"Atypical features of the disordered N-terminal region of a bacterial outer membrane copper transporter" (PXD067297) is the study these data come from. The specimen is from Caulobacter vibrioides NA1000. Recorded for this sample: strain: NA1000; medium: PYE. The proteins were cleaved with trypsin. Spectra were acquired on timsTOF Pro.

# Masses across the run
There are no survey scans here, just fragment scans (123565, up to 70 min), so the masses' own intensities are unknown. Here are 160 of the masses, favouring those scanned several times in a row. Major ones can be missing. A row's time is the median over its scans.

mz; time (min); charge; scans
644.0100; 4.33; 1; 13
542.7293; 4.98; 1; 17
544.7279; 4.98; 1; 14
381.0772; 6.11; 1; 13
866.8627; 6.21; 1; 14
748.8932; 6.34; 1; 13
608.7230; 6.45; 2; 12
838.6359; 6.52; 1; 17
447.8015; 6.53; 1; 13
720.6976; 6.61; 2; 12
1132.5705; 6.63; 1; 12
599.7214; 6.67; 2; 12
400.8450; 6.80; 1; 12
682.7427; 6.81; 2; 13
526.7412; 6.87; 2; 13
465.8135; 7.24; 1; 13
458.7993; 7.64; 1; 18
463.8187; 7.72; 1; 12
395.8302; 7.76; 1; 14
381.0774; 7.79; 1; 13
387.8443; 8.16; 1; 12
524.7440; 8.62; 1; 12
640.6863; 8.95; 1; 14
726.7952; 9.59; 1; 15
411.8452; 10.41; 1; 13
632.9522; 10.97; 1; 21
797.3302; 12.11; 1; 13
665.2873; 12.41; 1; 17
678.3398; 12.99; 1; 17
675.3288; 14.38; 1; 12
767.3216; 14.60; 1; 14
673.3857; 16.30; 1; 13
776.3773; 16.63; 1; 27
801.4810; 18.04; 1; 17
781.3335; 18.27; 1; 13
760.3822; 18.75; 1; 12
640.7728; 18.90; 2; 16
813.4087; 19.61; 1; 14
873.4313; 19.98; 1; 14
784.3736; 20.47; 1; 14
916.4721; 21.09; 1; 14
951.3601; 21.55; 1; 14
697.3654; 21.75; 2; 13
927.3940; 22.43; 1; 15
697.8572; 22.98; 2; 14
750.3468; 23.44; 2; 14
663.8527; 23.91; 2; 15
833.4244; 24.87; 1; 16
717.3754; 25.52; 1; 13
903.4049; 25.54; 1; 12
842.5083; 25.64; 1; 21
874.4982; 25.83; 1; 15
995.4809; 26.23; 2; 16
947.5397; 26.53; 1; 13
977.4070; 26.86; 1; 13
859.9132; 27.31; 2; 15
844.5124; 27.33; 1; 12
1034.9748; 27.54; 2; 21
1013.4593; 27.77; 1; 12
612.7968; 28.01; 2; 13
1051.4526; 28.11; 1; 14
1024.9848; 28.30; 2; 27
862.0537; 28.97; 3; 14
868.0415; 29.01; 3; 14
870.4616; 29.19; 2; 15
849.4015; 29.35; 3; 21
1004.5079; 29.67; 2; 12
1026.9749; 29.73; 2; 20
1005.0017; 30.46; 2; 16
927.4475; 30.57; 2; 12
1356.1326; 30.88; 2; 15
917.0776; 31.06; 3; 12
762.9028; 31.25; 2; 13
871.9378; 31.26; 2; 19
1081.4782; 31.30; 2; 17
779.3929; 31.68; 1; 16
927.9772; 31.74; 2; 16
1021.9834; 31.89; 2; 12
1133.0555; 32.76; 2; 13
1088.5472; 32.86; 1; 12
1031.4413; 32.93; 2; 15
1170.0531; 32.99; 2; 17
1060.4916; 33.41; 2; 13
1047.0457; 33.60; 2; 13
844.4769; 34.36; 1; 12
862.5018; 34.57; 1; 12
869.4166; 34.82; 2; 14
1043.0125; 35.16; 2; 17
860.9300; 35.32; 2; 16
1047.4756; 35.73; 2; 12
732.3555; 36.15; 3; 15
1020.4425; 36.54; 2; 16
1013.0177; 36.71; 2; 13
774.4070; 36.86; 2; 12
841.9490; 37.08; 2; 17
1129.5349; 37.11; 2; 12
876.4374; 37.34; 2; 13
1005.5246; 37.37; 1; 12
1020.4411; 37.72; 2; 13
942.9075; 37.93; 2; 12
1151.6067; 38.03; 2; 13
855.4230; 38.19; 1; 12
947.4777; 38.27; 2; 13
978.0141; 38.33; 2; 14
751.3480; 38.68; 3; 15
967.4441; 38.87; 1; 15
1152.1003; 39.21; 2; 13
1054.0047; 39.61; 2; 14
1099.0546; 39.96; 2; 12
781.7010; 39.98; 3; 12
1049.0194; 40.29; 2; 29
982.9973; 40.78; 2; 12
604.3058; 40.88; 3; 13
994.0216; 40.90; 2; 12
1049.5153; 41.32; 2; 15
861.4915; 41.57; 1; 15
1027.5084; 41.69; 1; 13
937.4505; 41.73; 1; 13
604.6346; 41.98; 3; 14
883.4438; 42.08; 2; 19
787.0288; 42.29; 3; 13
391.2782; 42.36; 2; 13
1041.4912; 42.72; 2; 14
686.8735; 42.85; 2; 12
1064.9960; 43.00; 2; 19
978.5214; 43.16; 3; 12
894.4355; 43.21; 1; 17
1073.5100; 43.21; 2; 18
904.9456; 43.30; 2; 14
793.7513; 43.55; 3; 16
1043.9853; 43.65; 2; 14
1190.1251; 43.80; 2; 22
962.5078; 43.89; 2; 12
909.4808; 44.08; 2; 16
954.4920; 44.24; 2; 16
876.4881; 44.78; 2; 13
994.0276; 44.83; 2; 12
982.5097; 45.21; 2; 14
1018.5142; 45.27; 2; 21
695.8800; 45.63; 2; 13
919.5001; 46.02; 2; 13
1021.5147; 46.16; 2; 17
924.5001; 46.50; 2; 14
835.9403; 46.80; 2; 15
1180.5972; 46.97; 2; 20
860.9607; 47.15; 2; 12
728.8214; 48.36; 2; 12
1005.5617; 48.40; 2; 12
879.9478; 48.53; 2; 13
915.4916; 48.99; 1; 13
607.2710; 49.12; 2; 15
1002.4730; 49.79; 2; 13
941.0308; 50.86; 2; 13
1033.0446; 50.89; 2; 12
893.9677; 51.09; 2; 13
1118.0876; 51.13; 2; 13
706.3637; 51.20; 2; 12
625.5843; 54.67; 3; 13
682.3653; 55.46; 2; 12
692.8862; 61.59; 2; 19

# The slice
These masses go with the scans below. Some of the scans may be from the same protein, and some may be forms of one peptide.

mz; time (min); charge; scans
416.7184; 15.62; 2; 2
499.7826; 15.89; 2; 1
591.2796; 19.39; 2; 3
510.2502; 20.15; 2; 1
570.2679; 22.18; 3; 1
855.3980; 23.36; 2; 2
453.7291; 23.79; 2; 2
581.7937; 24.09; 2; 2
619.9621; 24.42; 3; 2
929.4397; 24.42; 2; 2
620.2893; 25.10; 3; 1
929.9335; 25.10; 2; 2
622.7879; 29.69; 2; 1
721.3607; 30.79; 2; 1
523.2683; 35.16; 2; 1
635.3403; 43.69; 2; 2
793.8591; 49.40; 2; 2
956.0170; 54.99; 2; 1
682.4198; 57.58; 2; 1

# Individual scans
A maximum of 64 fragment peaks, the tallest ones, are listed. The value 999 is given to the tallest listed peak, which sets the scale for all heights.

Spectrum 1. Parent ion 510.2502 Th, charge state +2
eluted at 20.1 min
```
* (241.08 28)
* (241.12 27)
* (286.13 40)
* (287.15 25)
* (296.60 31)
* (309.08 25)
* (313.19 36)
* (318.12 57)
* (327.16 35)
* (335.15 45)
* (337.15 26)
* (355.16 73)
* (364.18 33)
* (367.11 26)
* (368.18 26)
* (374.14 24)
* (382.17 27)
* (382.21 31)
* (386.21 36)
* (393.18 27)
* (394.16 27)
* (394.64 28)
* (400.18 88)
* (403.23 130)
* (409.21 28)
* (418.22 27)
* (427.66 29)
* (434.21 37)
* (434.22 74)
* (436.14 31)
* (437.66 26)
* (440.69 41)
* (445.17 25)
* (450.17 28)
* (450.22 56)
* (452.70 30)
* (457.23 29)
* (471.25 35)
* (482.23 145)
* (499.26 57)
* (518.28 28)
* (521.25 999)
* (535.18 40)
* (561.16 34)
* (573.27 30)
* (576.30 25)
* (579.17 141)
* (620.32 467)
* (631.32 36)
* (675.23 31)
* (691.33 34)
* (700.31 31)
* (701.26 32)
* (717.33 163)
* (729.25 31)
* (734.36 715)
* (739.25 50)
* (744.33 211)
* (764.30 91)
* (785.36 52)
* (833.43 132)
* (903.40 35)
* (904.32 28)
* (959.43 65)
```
Proposed sequence: ADVNVSVC(+57.02)R 0.99
Peaks accounted for:
y4 521.25
y6 734.36
y5 620.32
y6-NH3 717.33
b5-NH3 482.23
y7 833.43
b4 400.18
y3 434.22
y2-NH3 318.12
b5 499.26
y2 335.15
internal VNV 313.19
a5 471.25
b4-H2O 382.17

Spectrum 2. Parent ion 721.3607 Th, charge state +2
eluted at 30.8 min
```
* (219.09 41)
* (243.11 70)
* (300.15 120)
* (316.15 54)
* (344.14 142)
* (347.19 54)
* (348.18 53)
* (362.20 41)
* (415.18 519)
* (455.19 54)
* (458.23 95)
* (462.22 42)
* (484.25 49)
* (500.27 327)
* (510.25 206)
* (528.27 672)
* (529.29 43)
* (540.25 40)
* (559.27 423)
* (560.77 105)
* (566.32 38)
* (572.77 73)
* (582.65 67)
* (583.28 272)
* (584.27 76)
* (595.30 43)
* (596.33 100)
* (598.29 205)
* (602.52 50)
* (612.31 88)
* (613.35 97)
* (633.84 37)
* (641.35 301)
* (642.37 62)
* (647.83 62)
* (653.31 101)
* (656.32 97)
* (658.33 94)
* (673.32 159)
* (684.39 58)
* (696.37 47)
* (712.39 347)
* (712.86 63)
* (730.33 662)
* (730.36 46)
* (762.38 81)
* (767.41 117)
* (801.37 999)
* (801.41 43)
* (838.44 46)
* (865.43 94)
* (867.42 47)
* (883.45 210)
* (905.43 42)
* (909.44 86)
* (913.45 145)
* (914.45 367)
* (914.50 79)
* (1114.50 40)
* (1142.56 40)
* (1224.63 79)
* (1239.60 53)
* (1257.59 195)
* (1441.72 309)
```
Proposed sequence: AIDDLIAGNPDKAE 0.99
Peaks accounted for:
y8 801.37
b5 528.27
y7 730.33
b4 415.18
y5 559.27
y9 914.45
b7 712.39
a5 500.27
precursor 1441.72
b6 641.35
b9 883.45
b5-H2O 510.25
y12 1257.59
y6 673.32
internal IDD 344.14
b3 300.15
a6 613.35
b9-H2O 865.43
b12 2+ 612.31
internal AGN 243.11
precursor-NH3 2+ 712.86
b13 2+ 647.83
a7 684.39
y3 347.19
y4 462.22
y11 1142.56

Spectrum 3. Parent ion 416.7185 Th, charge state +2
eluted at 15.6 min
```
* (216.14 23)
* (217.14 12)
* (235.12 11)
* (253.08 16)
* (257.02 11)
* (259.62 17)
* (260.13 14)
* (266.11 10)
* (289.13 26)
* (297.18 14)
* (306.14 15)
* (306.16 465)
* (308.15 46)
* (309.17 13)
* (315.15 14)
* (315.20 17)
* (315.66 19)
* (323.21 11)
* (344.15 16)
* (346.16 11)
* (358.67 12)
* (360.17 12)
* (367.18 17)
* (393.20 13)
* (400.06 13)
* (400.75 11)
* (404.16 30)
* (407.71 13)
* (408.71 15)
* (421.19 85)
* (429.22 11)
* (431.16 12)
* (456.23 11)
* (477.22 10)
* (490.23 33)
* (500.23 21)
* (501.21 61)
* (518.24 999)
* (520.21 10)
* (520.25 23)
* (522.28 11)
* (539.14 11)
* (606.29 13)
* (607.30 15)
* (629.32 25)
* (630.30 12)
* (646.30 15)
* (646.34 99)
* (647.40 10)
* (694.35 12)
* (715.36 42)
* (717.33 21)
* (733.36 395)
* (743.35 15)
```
Proposed sequence: VSKPDMR 0.99
Peaks accounted for:
y4 518.24
y2 306.16
y6 733.36
y5 646.34
y3 421.19
y4-NH3 501.21
y6-H2O 715.36
y3-NH3 404.16
y2-NH3 289.13
y4-H2O 500.23
y4 2+ 259.62
b3 315.20
y6 2+ 367.18
y5-NH3 2+ 315.15
precursor-H2O 2+ 407.71
y6-NH3 2+ 358.67

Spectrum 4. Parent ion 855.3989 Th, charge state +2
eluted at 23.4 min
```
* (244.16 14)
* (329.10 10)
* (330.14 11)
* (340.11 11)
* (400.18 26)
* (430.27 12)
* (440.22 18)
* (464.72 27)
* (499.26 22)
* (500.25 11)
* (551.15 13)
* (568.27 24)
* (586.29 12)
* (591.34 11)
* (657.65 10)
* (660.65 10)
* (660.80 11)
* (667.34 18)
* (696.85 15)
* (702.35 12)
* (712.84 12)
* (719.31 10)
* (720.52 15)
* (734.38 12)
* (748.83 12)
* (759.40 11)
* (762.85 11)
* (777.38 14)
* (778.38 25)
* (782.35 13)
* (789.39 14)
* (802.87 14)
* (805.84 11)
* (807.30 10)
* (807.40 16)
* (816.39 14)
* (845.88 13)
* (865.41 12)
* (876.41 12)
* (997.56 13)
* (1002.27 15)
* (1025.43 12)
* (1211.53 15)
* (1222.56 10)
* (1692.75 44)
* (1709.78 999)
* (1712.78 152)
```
Proposed sequence: ADVNVSVC(+57.02)R(+0.98)PGDYEK 0.35
Peaks accounted for:
precursor 1709.78
b4 400.18
b6-H2O 568.27
b5 499.26
b7-H2O 667.34
y10 1211.53
b14 2+ 782.35
y7 865.41
b6 586.29
y12 2+ 712.84
y8 1025.43

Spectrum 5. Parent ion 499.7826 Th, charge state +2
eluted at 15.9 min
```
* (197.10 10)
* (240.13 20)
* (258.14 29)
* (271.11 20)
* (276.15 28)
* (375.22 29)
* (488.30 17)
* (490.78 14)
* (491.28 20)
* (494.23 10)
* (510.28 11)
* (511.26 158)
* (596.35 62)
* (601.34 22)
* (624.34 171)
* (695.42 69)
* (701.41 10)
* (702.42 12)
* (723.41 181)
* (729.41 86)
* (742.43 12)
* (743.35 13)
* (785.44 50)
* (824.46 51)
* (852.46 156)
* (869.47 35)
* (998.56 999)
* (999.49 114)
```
Proposed sequence: GRPAEIVEK 0.99
Peaks accounted for:
precursor 998.56
b7 723.41
b6 624.34
b5 511.26
b8 852.46
a7 695.42
a6 596.35
a8 824.46
y7 785.44
y2-H2O 258.14
y3 375.22
y2 276.15
y4 488.30
precursor-H2O 2+ 490.78
b2-NH3 197.10
b5-NH3 494.23

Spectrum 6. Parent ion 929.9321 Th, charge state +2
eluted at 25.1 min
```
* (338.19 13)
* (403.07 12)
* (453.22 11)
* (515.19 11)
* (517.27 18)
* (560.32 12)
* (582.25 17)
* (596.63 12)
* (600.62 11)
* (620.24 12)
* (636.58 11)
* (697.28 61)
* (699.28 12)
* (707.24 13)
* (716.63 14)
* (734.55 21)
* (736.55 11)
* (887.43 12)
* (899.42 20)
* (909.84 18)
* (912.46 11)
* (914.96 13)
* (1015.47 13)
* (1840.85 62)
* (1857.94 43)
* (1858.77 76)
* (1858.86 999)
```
Proposed sequence: SLHDQ(+0.98)DPNATYVDLNR 0.80
Peaks accounted for:
precursor 1858.86
b6 697.28
y4 517.27
b5 582.25
b3 338.19
b4 453.22

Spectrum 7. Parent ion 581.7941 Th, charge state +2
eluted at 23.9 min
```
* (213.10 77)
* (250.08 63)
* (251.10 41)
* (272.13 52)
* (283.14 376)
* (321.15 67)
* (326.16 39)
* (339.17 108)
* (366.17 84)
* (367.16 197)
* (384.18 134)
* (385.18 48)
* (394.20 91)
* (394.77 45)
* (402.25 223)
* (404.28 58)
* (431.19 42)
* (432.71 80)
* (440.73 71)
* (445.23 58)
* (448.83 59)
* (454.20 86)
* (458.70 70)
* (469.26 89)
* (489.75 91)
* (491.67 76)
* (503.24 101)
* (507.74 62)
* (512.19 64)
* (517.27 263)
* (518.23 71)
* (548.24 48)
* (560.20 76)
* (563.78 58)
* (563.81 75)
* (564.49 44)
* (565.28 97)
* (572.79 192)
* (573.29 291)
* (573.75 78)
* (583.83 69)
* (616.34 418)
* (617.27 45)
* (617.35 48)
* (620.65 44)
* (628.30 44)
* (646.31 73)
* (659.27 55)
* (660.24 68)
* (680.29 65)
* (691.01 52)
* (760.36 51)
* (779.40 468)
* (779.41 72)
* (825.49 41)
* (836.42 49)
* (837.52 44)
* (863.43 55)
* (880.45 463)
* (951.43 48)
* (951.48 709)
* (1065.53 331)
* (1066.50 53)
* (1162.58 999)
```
Proposed sequence: PNATYVDLNR 0.99
Peaks accounted for:
precursor 1162.58
y8 951.48
y6 779.40
y7 880.45
y5 616.34
b3 283.14
y9 1065.53
precursor-NH3 2+ 573.29
y4 517.27
y3 402.25
b4-NH3 367.16
precursor-H2O 2+ 572.79
b4 384.18
b4-H2O 366.17
b6 646.31
y7 2+ 440.73
y7-NH3 863.43
y2-NH3 272.13

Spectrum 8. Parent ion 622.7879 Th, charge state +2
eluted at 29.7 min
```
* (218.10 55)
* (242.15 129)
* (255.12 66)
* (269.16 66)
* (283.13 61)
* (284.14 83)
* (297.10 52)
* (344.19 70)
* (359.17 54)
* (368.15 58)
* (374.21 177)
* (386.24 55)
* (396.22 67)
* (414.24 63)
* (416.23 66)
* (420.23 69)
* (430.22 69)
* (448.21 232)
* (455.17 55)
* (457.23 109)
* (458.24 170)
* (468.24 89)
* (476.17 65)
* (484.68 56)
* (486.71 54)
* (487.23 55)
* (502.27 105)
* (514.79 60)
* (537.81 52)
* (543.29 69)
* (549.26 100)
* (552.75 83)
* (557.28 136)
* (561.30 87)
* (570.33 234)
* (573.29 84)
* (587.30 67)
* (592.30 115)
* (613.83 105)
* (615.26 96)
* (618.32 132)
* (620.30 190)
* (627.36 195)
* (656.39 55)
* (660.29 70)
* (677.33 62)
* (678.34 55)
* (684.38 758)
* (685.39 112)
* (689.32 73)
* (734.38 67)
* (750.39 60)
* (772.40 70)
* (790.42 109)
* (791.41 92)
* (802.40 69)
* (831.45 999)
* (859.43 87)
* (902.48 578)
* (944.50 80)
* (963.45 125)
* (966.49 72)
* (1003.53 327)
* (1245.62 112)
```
Proposed sequence: LQSQYGLSAYD 0.85
Peaks accounted for:
b5 620.30
b2 242.15
a5 592.30
b4 457.23
b7 790.42
b8-H2O 859.43
b6-NH3 660.29
b7-H2O 772.40
b6 677.33
y3 368.15
y4 455.17

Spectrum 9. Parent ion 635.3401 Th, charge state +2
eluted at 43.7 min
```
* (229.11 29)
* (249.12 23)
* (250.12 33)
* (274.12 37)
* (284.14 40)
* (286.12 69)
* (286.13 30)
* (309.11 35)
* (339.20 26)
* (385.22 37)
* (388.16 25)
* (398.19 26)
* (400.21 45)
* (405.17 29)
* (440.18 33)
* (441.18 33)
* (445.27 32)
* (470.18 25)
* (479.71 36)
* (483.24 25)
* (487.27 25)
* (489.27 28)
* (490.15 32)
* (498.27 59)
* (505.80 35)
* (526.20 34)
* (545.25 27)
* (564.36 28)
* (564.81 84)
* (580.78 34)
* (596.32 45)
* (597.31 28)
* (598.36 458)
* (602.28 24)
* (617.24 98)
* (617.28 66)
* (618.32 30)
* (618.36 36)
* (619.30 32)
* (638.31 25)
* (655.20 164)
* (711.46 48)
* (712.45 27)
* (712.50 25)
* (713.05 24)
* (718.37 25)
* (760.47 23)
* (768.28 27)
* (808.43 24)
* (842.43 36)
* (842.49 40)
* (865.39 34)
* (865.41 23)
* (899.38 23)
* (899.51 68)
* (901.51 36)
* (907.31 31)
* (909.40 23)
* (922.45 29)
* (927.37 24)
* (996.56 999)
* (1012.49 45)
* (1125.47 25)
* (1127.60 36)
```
Proposed sequence: AAMPGMLPVLNR 0.99
Peaks accounted for:
y9 996.56
y5 598.36
y8 899.51
y6 711.46
y7 842.49
b3 274.12
y3-NH3 385.22
y10 1127.60

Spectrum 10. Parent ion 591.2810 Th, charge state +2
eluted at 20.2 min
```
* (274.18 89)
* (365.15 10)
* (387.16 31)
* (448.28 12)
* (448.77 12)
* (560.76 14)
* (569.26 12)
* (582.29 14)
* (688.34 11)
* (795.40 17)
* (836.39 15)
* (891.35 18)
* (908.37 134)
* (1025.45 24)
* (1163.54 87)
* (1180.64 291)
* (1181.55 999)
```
Proposed sequence: RDDGTTFDVR 0.80
Peaks accounted for:
precursor 1181.55
b8 908.37
y2 274.18
b3 387.16
y9 1025.45
b8-NH3 891.35
y7 795.40

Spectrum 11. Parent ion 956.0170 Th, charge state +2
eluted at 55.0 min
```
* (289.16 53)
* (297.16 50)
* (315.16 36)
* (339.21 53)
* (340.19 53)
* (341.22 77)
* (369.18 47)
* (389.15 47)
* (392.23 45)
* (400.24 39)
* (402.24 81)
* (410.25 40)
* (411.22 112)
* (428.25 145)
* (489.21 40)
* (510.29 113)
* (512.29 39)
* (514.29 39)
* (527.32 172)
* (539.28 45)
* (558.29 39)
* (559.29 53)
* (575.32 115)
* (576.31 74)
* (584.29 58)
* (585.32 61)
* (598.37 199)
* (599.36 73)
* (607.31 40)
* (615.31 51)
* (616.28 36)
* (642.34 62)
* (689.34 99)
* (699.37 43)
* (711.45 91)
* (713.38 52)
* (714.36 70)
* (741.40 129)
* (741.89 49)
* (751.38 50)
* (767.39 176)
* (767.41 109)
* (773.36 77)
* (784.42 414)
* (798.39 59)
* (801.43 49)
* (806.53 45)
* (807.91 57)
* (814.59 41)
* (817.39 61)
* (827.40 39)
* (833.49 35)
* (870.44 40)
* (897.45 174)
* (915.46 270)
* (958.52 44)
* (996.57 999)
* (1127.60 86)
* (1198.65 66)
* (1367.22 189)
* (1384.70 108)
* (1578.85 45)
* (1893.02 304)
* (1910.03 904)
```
Against scan 9, the neutral mass is about 641.35 Da heavier. The peaks in common include that scan's y5, y6, y9 and y10. Shifted by that mass: scan 9's b3 to 915.46 (b9 here).
Proposed sequence: QVSLVDAAMPGMLPVLNR 0.99
Peaks accounted for:
y9 996.57
b8 784.42
b9 915.46
y5 598.37
b8-NH3 767.39
b9-H2O 897.45
b5 527.32
b4 428.25
b5-NH3 510.29
b4-NH3 411.22
y13 1384.70
y6 711.45
y10 1127.60
y3 402.24
y11 1198.65
b6 642.34
y2 289.16
b7 713.38
b3-H2O 297.16
internal DAAM 389.15
y15-H2O 1578.85
b3 315.16

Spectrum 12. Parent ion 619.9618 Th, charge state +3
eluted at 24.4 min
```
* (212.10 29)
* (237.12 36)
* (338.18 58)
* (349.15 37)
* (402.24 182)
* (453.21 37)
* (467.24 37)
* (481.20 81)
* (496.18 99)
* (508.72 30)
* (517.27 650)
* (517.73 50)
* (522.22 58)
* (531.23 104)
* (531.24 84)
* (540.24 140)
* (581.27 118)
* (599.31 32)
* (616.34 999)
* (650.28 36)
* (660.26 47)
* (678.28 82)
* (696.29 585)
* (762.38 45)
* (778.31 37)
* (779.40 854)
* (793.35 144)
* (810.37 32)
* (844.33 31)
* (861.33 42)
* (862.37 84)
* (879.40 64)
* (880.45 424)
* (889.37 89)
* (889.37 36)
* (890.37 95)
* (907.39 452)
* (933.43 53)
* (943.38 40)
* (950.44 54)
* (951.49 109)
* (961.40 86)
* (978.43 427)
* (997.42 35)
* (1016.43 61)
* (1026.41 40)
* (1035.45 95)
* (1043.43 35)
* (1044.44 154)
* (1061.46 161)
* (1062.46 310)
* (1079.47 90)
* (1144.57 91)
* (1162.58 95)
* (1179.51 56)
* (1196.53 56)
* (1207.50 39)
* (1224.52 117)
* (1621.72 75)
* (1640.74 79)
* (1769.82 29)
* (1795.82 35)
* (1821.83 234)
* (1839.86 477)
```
Against scan 7, the neutral mass is about 695.29 Da heavier. The peaks in common include scan 7's y3, y4, y5, y6, y7 and y8. Moved by the same mass: that scan's b3 to 978.43 (b9 here), b4 to 1079.47 (b10 here).
Proposed sequence: SLHDQDPNATYVDLNR 0.99
Peaks accounted for:
y5 616.34
y6 779.40
y4 517.27
b6 696.29
b8 907.39
b9 978.43
y7 880.45
y3 402.24
b10-H2O 1061.46
b7 793.35
b10 2+ 540.24
b5 581.27
b11-H2O 1224.52
y8 951.49
b10-H2O 2+ 531.23
internal HDQD 496.18
b8-NH3 890.37
y10 1162.58
y10-H2O 1144.57
b10 1079.47
b9-NH3 961.40
b6-H2O 678.28
b9-NH3 2+ 481.20
y14-NH3 1640.74
a8 879.40
b3 338.18
a9 950.44
y6-NH3 762.38
y8-H2O 2+ 467.24
b4 453.21
y5-NH3 599.31

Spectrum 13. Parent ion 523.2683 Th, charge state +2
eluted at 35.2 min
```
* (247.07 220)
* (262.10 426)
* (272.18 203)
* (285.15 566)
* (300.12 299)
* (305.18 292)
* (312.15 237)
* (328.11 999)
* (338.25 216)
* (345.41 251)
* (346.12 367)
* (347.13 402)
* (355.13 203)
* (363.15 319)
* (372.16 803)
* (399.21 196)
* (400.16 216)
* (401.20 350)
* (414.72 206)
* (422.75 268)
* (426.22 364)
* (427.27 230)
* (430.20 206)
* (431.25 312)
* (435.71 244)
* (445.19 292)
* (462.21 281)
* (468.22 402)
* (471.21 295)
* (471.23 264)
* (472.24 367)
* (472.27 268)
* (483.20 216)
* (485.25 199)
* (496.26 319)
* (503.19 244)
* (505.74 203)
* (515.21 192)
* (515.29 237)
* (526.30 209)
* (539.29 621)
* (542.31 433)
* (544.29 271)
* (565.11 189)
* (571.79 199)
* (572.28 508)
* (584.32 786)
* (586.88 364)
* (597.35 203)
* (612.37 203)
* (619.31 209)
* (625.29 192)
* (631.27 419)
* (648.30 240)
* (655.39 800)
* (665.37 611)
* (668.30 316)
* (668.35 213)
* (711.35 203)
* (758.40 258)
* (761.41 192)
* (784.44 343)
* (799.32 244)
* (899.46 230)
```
Proposed sequence: LVANWVTNE 0.95
Peaks accounted for:
b5 584.32
b6-H2O 665.37
y2 262.10
y5-NH3 631.27
y3-NH3 346.12
b7 784.44
y3 363.15
y4-NH3 445.19
y4 462.21
y5 648.30

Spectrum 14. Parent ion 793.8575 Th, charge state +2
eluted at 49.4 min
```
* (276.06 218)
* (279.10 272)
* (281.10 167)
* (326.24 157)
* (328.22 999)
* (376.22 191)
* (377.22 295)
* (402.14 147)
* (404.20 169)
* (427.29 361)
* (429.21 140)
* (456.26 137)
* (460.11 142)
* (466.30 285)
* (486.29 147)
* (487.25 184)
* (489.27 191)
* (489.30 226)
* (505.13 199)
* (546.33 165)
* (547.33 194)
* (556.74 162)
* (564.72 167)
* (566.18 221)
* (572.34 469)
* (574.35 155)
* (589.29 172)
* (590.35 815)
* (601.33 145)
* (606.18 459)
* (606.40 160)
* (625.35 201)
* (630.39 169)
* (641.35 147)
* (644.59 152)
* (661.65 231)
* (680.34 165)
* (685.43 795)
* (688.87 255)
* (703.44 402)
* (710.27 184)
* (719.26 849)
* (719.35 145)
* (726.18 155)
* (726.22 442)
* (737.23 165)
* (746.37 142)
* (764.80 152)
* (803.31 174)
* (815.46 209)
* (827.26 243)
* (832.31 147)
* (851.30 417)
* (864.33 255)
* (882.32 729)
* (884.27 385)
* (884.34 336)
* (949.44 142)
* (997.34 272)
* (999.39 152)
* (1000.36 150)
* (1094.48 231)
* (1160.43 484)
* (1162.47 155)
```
Proposed sequence: TILVYLGTC(+57.02)DGDME 0.99
Peaks accounted for:
b3 328.22
b5 590.35
b6-H2O 685.43
y10 1160.43
b5-H2O 572.34
y6 726.22
b6 703.44
y8 884.27
b4 427.29
y2 279.10
y9 997.34
y7 827.26
internal ILVY 489.30
y5 566.18
internal LVY 376.22
internal ILV 326.24

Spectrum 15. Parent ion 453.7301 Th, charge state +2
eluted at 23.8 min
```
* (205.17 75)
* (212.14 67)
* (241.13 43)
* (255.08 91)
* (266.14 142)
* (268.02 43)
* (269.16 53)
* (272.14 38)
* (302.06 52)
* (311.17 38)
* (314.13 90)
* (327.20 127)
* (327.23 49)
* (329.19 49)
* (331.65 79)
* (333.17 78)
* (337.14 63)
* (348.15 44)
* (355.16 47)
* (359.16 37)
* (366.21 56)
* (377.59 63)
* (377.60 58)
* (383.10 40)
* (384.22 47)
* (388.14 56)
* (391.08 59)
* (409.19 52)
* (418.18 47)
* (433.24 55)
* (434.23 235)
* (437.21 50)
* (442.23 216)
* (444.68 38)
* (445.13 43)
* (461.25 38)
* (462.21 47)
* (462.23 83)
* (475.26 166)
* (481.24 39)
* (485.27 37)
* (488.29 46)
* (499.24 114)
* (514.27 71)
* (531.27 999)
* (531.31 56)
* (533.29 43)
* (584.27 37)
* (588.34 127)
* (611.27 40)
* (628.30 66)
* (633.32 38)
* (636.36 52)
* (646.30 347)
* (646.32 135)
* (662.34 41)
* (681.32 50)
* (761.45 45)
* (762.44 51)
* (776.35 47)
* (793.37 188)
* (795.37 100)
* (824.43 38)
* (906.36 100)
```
Proposed sequence: LFDPTKGE 0.99
Peaks accounted for:
y5 531.27
y6 646.30
y4 434.23
internal DPTK 442.23
y7 793.37
y5 2+ 266.14
internal PTK 327.20
internal DPT 314.13
y3 333.17
y6-H2O 628.30
y7-NH3 776.35

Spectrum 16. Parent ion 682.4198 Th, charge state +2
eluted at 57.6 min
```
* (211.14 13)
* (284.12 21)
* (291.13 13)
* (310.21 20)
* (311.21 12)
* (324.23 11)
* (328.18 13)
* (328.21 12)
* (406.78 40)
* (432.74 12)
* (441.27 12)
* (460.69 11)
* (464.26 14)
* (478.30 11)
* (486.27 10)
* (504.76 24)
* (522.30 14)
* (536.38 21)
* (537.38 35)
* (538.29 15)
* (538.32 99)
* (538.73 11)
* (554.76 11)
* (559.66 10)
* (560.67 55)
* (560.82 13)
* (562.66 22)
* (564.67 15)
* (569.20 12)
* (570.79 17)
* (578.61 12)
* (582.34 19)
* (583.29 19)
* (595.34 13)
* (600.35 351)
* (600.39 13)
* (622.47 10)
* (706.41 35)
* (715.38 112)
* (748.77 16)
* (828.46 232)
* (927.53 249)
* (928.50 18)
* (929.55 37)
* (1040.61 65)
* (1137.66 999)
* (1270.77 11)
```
Proposed sequence: LLPLVLDPAWVK 0.99
Peaks accounted for:
y10 1137.66
y5 600.35
y8 927.53
y7 828.46
y6 715.38
internal PLVLD 538.32
y9 1040.61
internal DPA 284.12
b5 536.38
internal PLV 310.21
internal LP 211.14
internal VLD 328.18
y10-NH3 2+ 560.82
internal LVLD 441.27
b3 324.23
y4-NH3 486.27

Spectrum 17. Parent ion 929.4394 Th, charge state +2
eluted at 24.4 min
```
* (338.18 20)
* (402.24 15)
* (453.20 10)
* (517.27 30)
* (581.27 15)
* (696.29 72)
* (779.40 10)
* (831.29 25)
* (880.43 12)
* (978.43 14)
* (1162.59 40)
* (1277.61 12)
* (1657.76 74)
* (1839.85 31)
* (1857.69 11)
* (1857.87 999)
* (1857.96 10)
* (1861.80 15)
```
The same neutral mass as scan 12, in a different charge state and at about the same time. Shared peaks include that scan's b4, b5, b6, b9, y3, y4, y6 and y10.
Proposed sequence: SLHDQDPNATYVDLNR 0.99
Peaks accounted for:
precursor 1857.87
y14 1657.76
b6 696.29
y10 1162.59
y4 517.27
b3 338.18
y3 402.24
b5 581.27
b9 978.43
y11 1277.61
b4 453.20
y6 779.40

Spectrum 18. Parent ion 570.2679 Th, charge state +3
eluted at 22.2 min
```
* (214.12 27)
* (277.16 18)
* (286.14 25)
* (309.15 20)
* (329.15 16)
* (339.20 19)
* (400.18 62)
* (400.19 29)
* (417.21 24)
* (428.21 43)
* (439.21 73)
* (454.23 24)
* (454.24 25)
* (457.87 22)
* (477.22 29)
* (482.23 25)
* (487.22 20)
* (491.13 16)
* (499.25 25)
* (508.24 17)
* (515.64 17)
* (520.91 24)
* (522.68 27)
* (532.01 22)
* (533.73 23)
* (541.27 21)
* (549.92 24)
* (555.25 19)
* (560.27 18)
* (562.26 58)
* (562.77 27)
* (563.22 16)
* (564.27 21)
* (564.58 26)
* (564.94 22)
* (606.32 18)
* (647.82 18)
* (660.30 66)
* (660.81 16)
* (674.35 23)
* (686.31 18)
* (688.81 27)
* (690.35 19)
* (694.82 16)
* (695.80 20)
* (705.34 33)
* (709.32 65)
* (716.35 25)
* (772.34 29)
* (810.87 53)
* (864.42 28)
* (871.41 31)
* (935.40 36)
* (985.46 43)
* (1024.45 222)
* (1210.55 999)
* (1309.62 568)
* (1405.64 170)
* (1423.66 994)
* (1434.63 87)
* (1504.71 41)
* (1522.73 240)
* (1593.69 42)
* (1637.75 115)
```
Compared with scan 1, the neutral mass is about 689.30 Da heavier. Shared peaks include that scan's b4 and b5. Shifted by that mass: that scan's y2 to 1024.45 (y8 here), y4 to 1210.55 (y10 here), y5 to 1309.62 (y11 here), y6 to 1423.66 (y12 here), y7 to 1522.73 (y13 here).
Proposed sequence: ADVNVSVC(+57.02)RPGDYEK 0.99
Peaks accounted for:
y10 1210.55
y12 1423.66
y11 1309.62
y13 1522.73
y8 1024.45
y12-H2O 1405.64
y14 1637.75
y3 439.21
b4 400.18
y9 2+ 562.26
y14-NH3 2+ 810.87
internal DVNV 428.21
y13-H2O 1504.71
y7 864.42
b5-NH3 482.23
b5 499.25
b3 286.14
precursor-H2O 3+ 564.27

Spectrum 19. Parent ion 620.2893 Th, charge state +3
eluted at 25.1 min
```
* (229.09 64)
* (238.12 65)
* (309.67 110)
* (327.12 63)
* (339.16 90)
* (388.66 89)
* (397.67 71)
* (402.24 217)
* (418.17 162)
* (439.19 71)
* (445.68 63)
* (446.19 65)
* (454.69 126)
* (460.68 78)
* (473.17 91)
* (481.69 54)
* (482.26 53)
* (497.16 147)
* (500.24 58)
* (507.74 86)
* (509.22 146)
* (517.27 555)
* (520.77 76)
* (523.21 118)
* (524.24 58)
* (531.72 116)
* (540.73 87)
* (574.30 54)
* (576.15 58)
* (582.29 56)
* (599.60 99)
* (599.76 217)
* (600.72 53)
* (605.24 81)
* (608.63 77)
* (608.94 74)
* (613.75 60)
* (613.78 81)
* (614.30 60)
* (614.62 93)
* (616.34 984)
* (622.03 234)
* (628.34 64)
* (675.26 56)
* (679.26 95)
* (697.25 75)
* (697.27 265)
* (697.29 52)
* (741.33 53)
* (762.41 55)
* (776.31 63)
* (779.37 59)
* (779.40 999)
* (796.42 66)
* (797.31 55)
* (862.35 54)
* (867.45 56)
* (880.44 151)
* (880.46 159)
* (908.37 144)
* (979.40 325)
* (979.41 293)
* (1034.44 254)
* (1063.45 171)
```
Against scan 17, the neutral mass is about 0.98 Da heavier. The peaks in common include that scan's y3, y4 and y6. Moved by the same mass: scan 17's b6 to 697.27, b9 to 979.41.
Proposed sequence: SLHDQ(+0.98)DPNATYVDLNR 0.90
Peaks accounted for:
y6 779.40
y5 616.34
y4 517.27
b9 979.41
b6 697.27
y3 402.24
y7 880.46
internal HDQ(+0.98)D 497.16
b8 908.37
b8 2+ 454.69
b10-H2O 2+ 531.72
b6-H2O 679.26
precursor-NH3 3+ 614.62
b7-H2O 2+ 388.66
b10 2+ 540.73
b7 2+ 397.67
b8-H2O 2+ 445.68
b7-H2O 776.31
b11-NH3 2+ 613.75
y4-NH3 500.24
b9-NH3 2+ 481.69

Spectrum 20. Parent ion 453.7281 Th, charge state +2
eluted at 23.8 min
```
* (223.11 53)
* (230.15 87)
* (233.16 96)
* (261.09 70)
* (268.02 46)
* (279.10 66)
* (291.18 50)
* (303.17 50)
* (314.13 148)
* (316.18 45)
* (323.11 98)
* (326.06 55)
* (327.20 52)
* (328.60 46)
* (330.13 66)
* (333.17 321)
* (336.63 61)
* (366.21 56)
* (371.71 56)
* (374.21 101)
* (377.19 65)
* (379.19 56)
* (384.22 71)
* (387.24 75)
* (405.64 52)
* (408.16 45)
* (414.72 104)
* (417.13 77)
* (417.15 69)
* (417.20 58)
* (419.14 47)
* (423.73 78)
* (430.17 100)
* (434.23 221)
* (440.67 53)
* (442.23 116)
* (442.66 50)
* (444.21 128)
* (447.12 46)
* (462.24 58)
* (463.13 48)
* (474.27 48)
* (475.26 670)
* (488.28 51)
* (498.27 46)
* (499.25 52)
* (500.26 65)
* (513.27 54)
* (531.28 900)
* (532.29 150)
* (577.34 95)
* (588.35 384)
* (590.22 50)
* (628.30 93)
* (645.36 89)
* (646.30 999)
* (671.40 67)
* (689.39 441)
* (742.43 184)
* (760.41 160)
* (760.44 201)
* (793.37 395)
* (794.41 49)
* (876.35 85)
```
Same precursor as scan 15 and at about the same time. Recurring here: that scan's y3, y4, y5, y6 and y7.
Proposed sequence: LFDPTKGE 0.99
Peaks accounted for:
y6 646.30
y5 531.28
y7 793.37
y3 333.17
y4 434.23
internal DPT 314.13
internal DPTK 442.23
a2 233.16
y6-H2O 628.30
internal PTKG 384.22
y4-NH3 417.20
y5-H2O 513.27
internal PTK 327.20

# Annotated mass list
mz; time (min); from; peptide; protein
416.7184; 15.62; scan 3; VSKPDMR; gatB
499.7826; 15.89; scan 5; GRPAEIVEK; gatB
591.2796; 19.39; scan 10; RDDGTTFDVR (uncertain); gatB, if the peptide is right
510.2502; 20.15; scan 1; ADVNVSVC(+57.02)R; gatB
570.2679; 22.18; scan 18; ADVNVSVC(+57.02)RPGDYEK; gatB
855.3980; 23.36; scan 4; ADVNVSVC(+57.02)R(+0.98)PGDYEK (only a guess); gatB, if the peptide is right
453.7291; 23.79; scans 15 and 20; LFDPTKGE; gatB
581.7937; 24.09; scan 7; PNATYVDLNR; gatB
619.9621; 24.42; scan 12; SLHDQDPNATYVDLNR; gatB
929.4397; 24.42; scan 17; SLHDQDPNATYVDLNR; gatB
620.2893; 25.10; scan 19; SLHDQ(+0.98)DPNATYVDLNR; gatB
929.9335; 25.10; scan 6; SLHDQ(+0.98)DPNATYVDLNR (uncertain); gatB, if the peptide is right
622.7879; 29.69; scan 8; LQSQYGLSAYD; gatB
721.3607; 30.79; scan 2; AIDDLIAGNPDKAE; gatB
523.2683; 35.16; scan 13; LVANWVTNE; gatB
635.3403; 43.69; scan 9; AAMPGMLPVLNR; gatB
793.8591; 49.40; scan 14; TILVYLGTC(+57.02)DGDME; gatB
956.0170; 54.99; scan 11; QVSLVDAAMPGMLPVLNR; gatB
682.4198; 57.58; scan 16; LLPLVLDPAWVK; gatB

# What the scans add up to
- Scans 1, 2, 3, 5, 7, 8, 9, 11, 12, 13, 14, 15, 16, 17, 18, 19 and 20: 14 peptides of Aspartyl/glutamyl-tRNA(Asn/Gln) amidotransferase subunit B (gatB, Q9A5L1). These scans cover residues 48-65, 143-158, 167-173, 187-200, 206-220, 272-279, 300-311, 328-338, 363-371, 422-430 and 445-458 of its 498 residues. Scans 4, 6 and 10 may belong here too.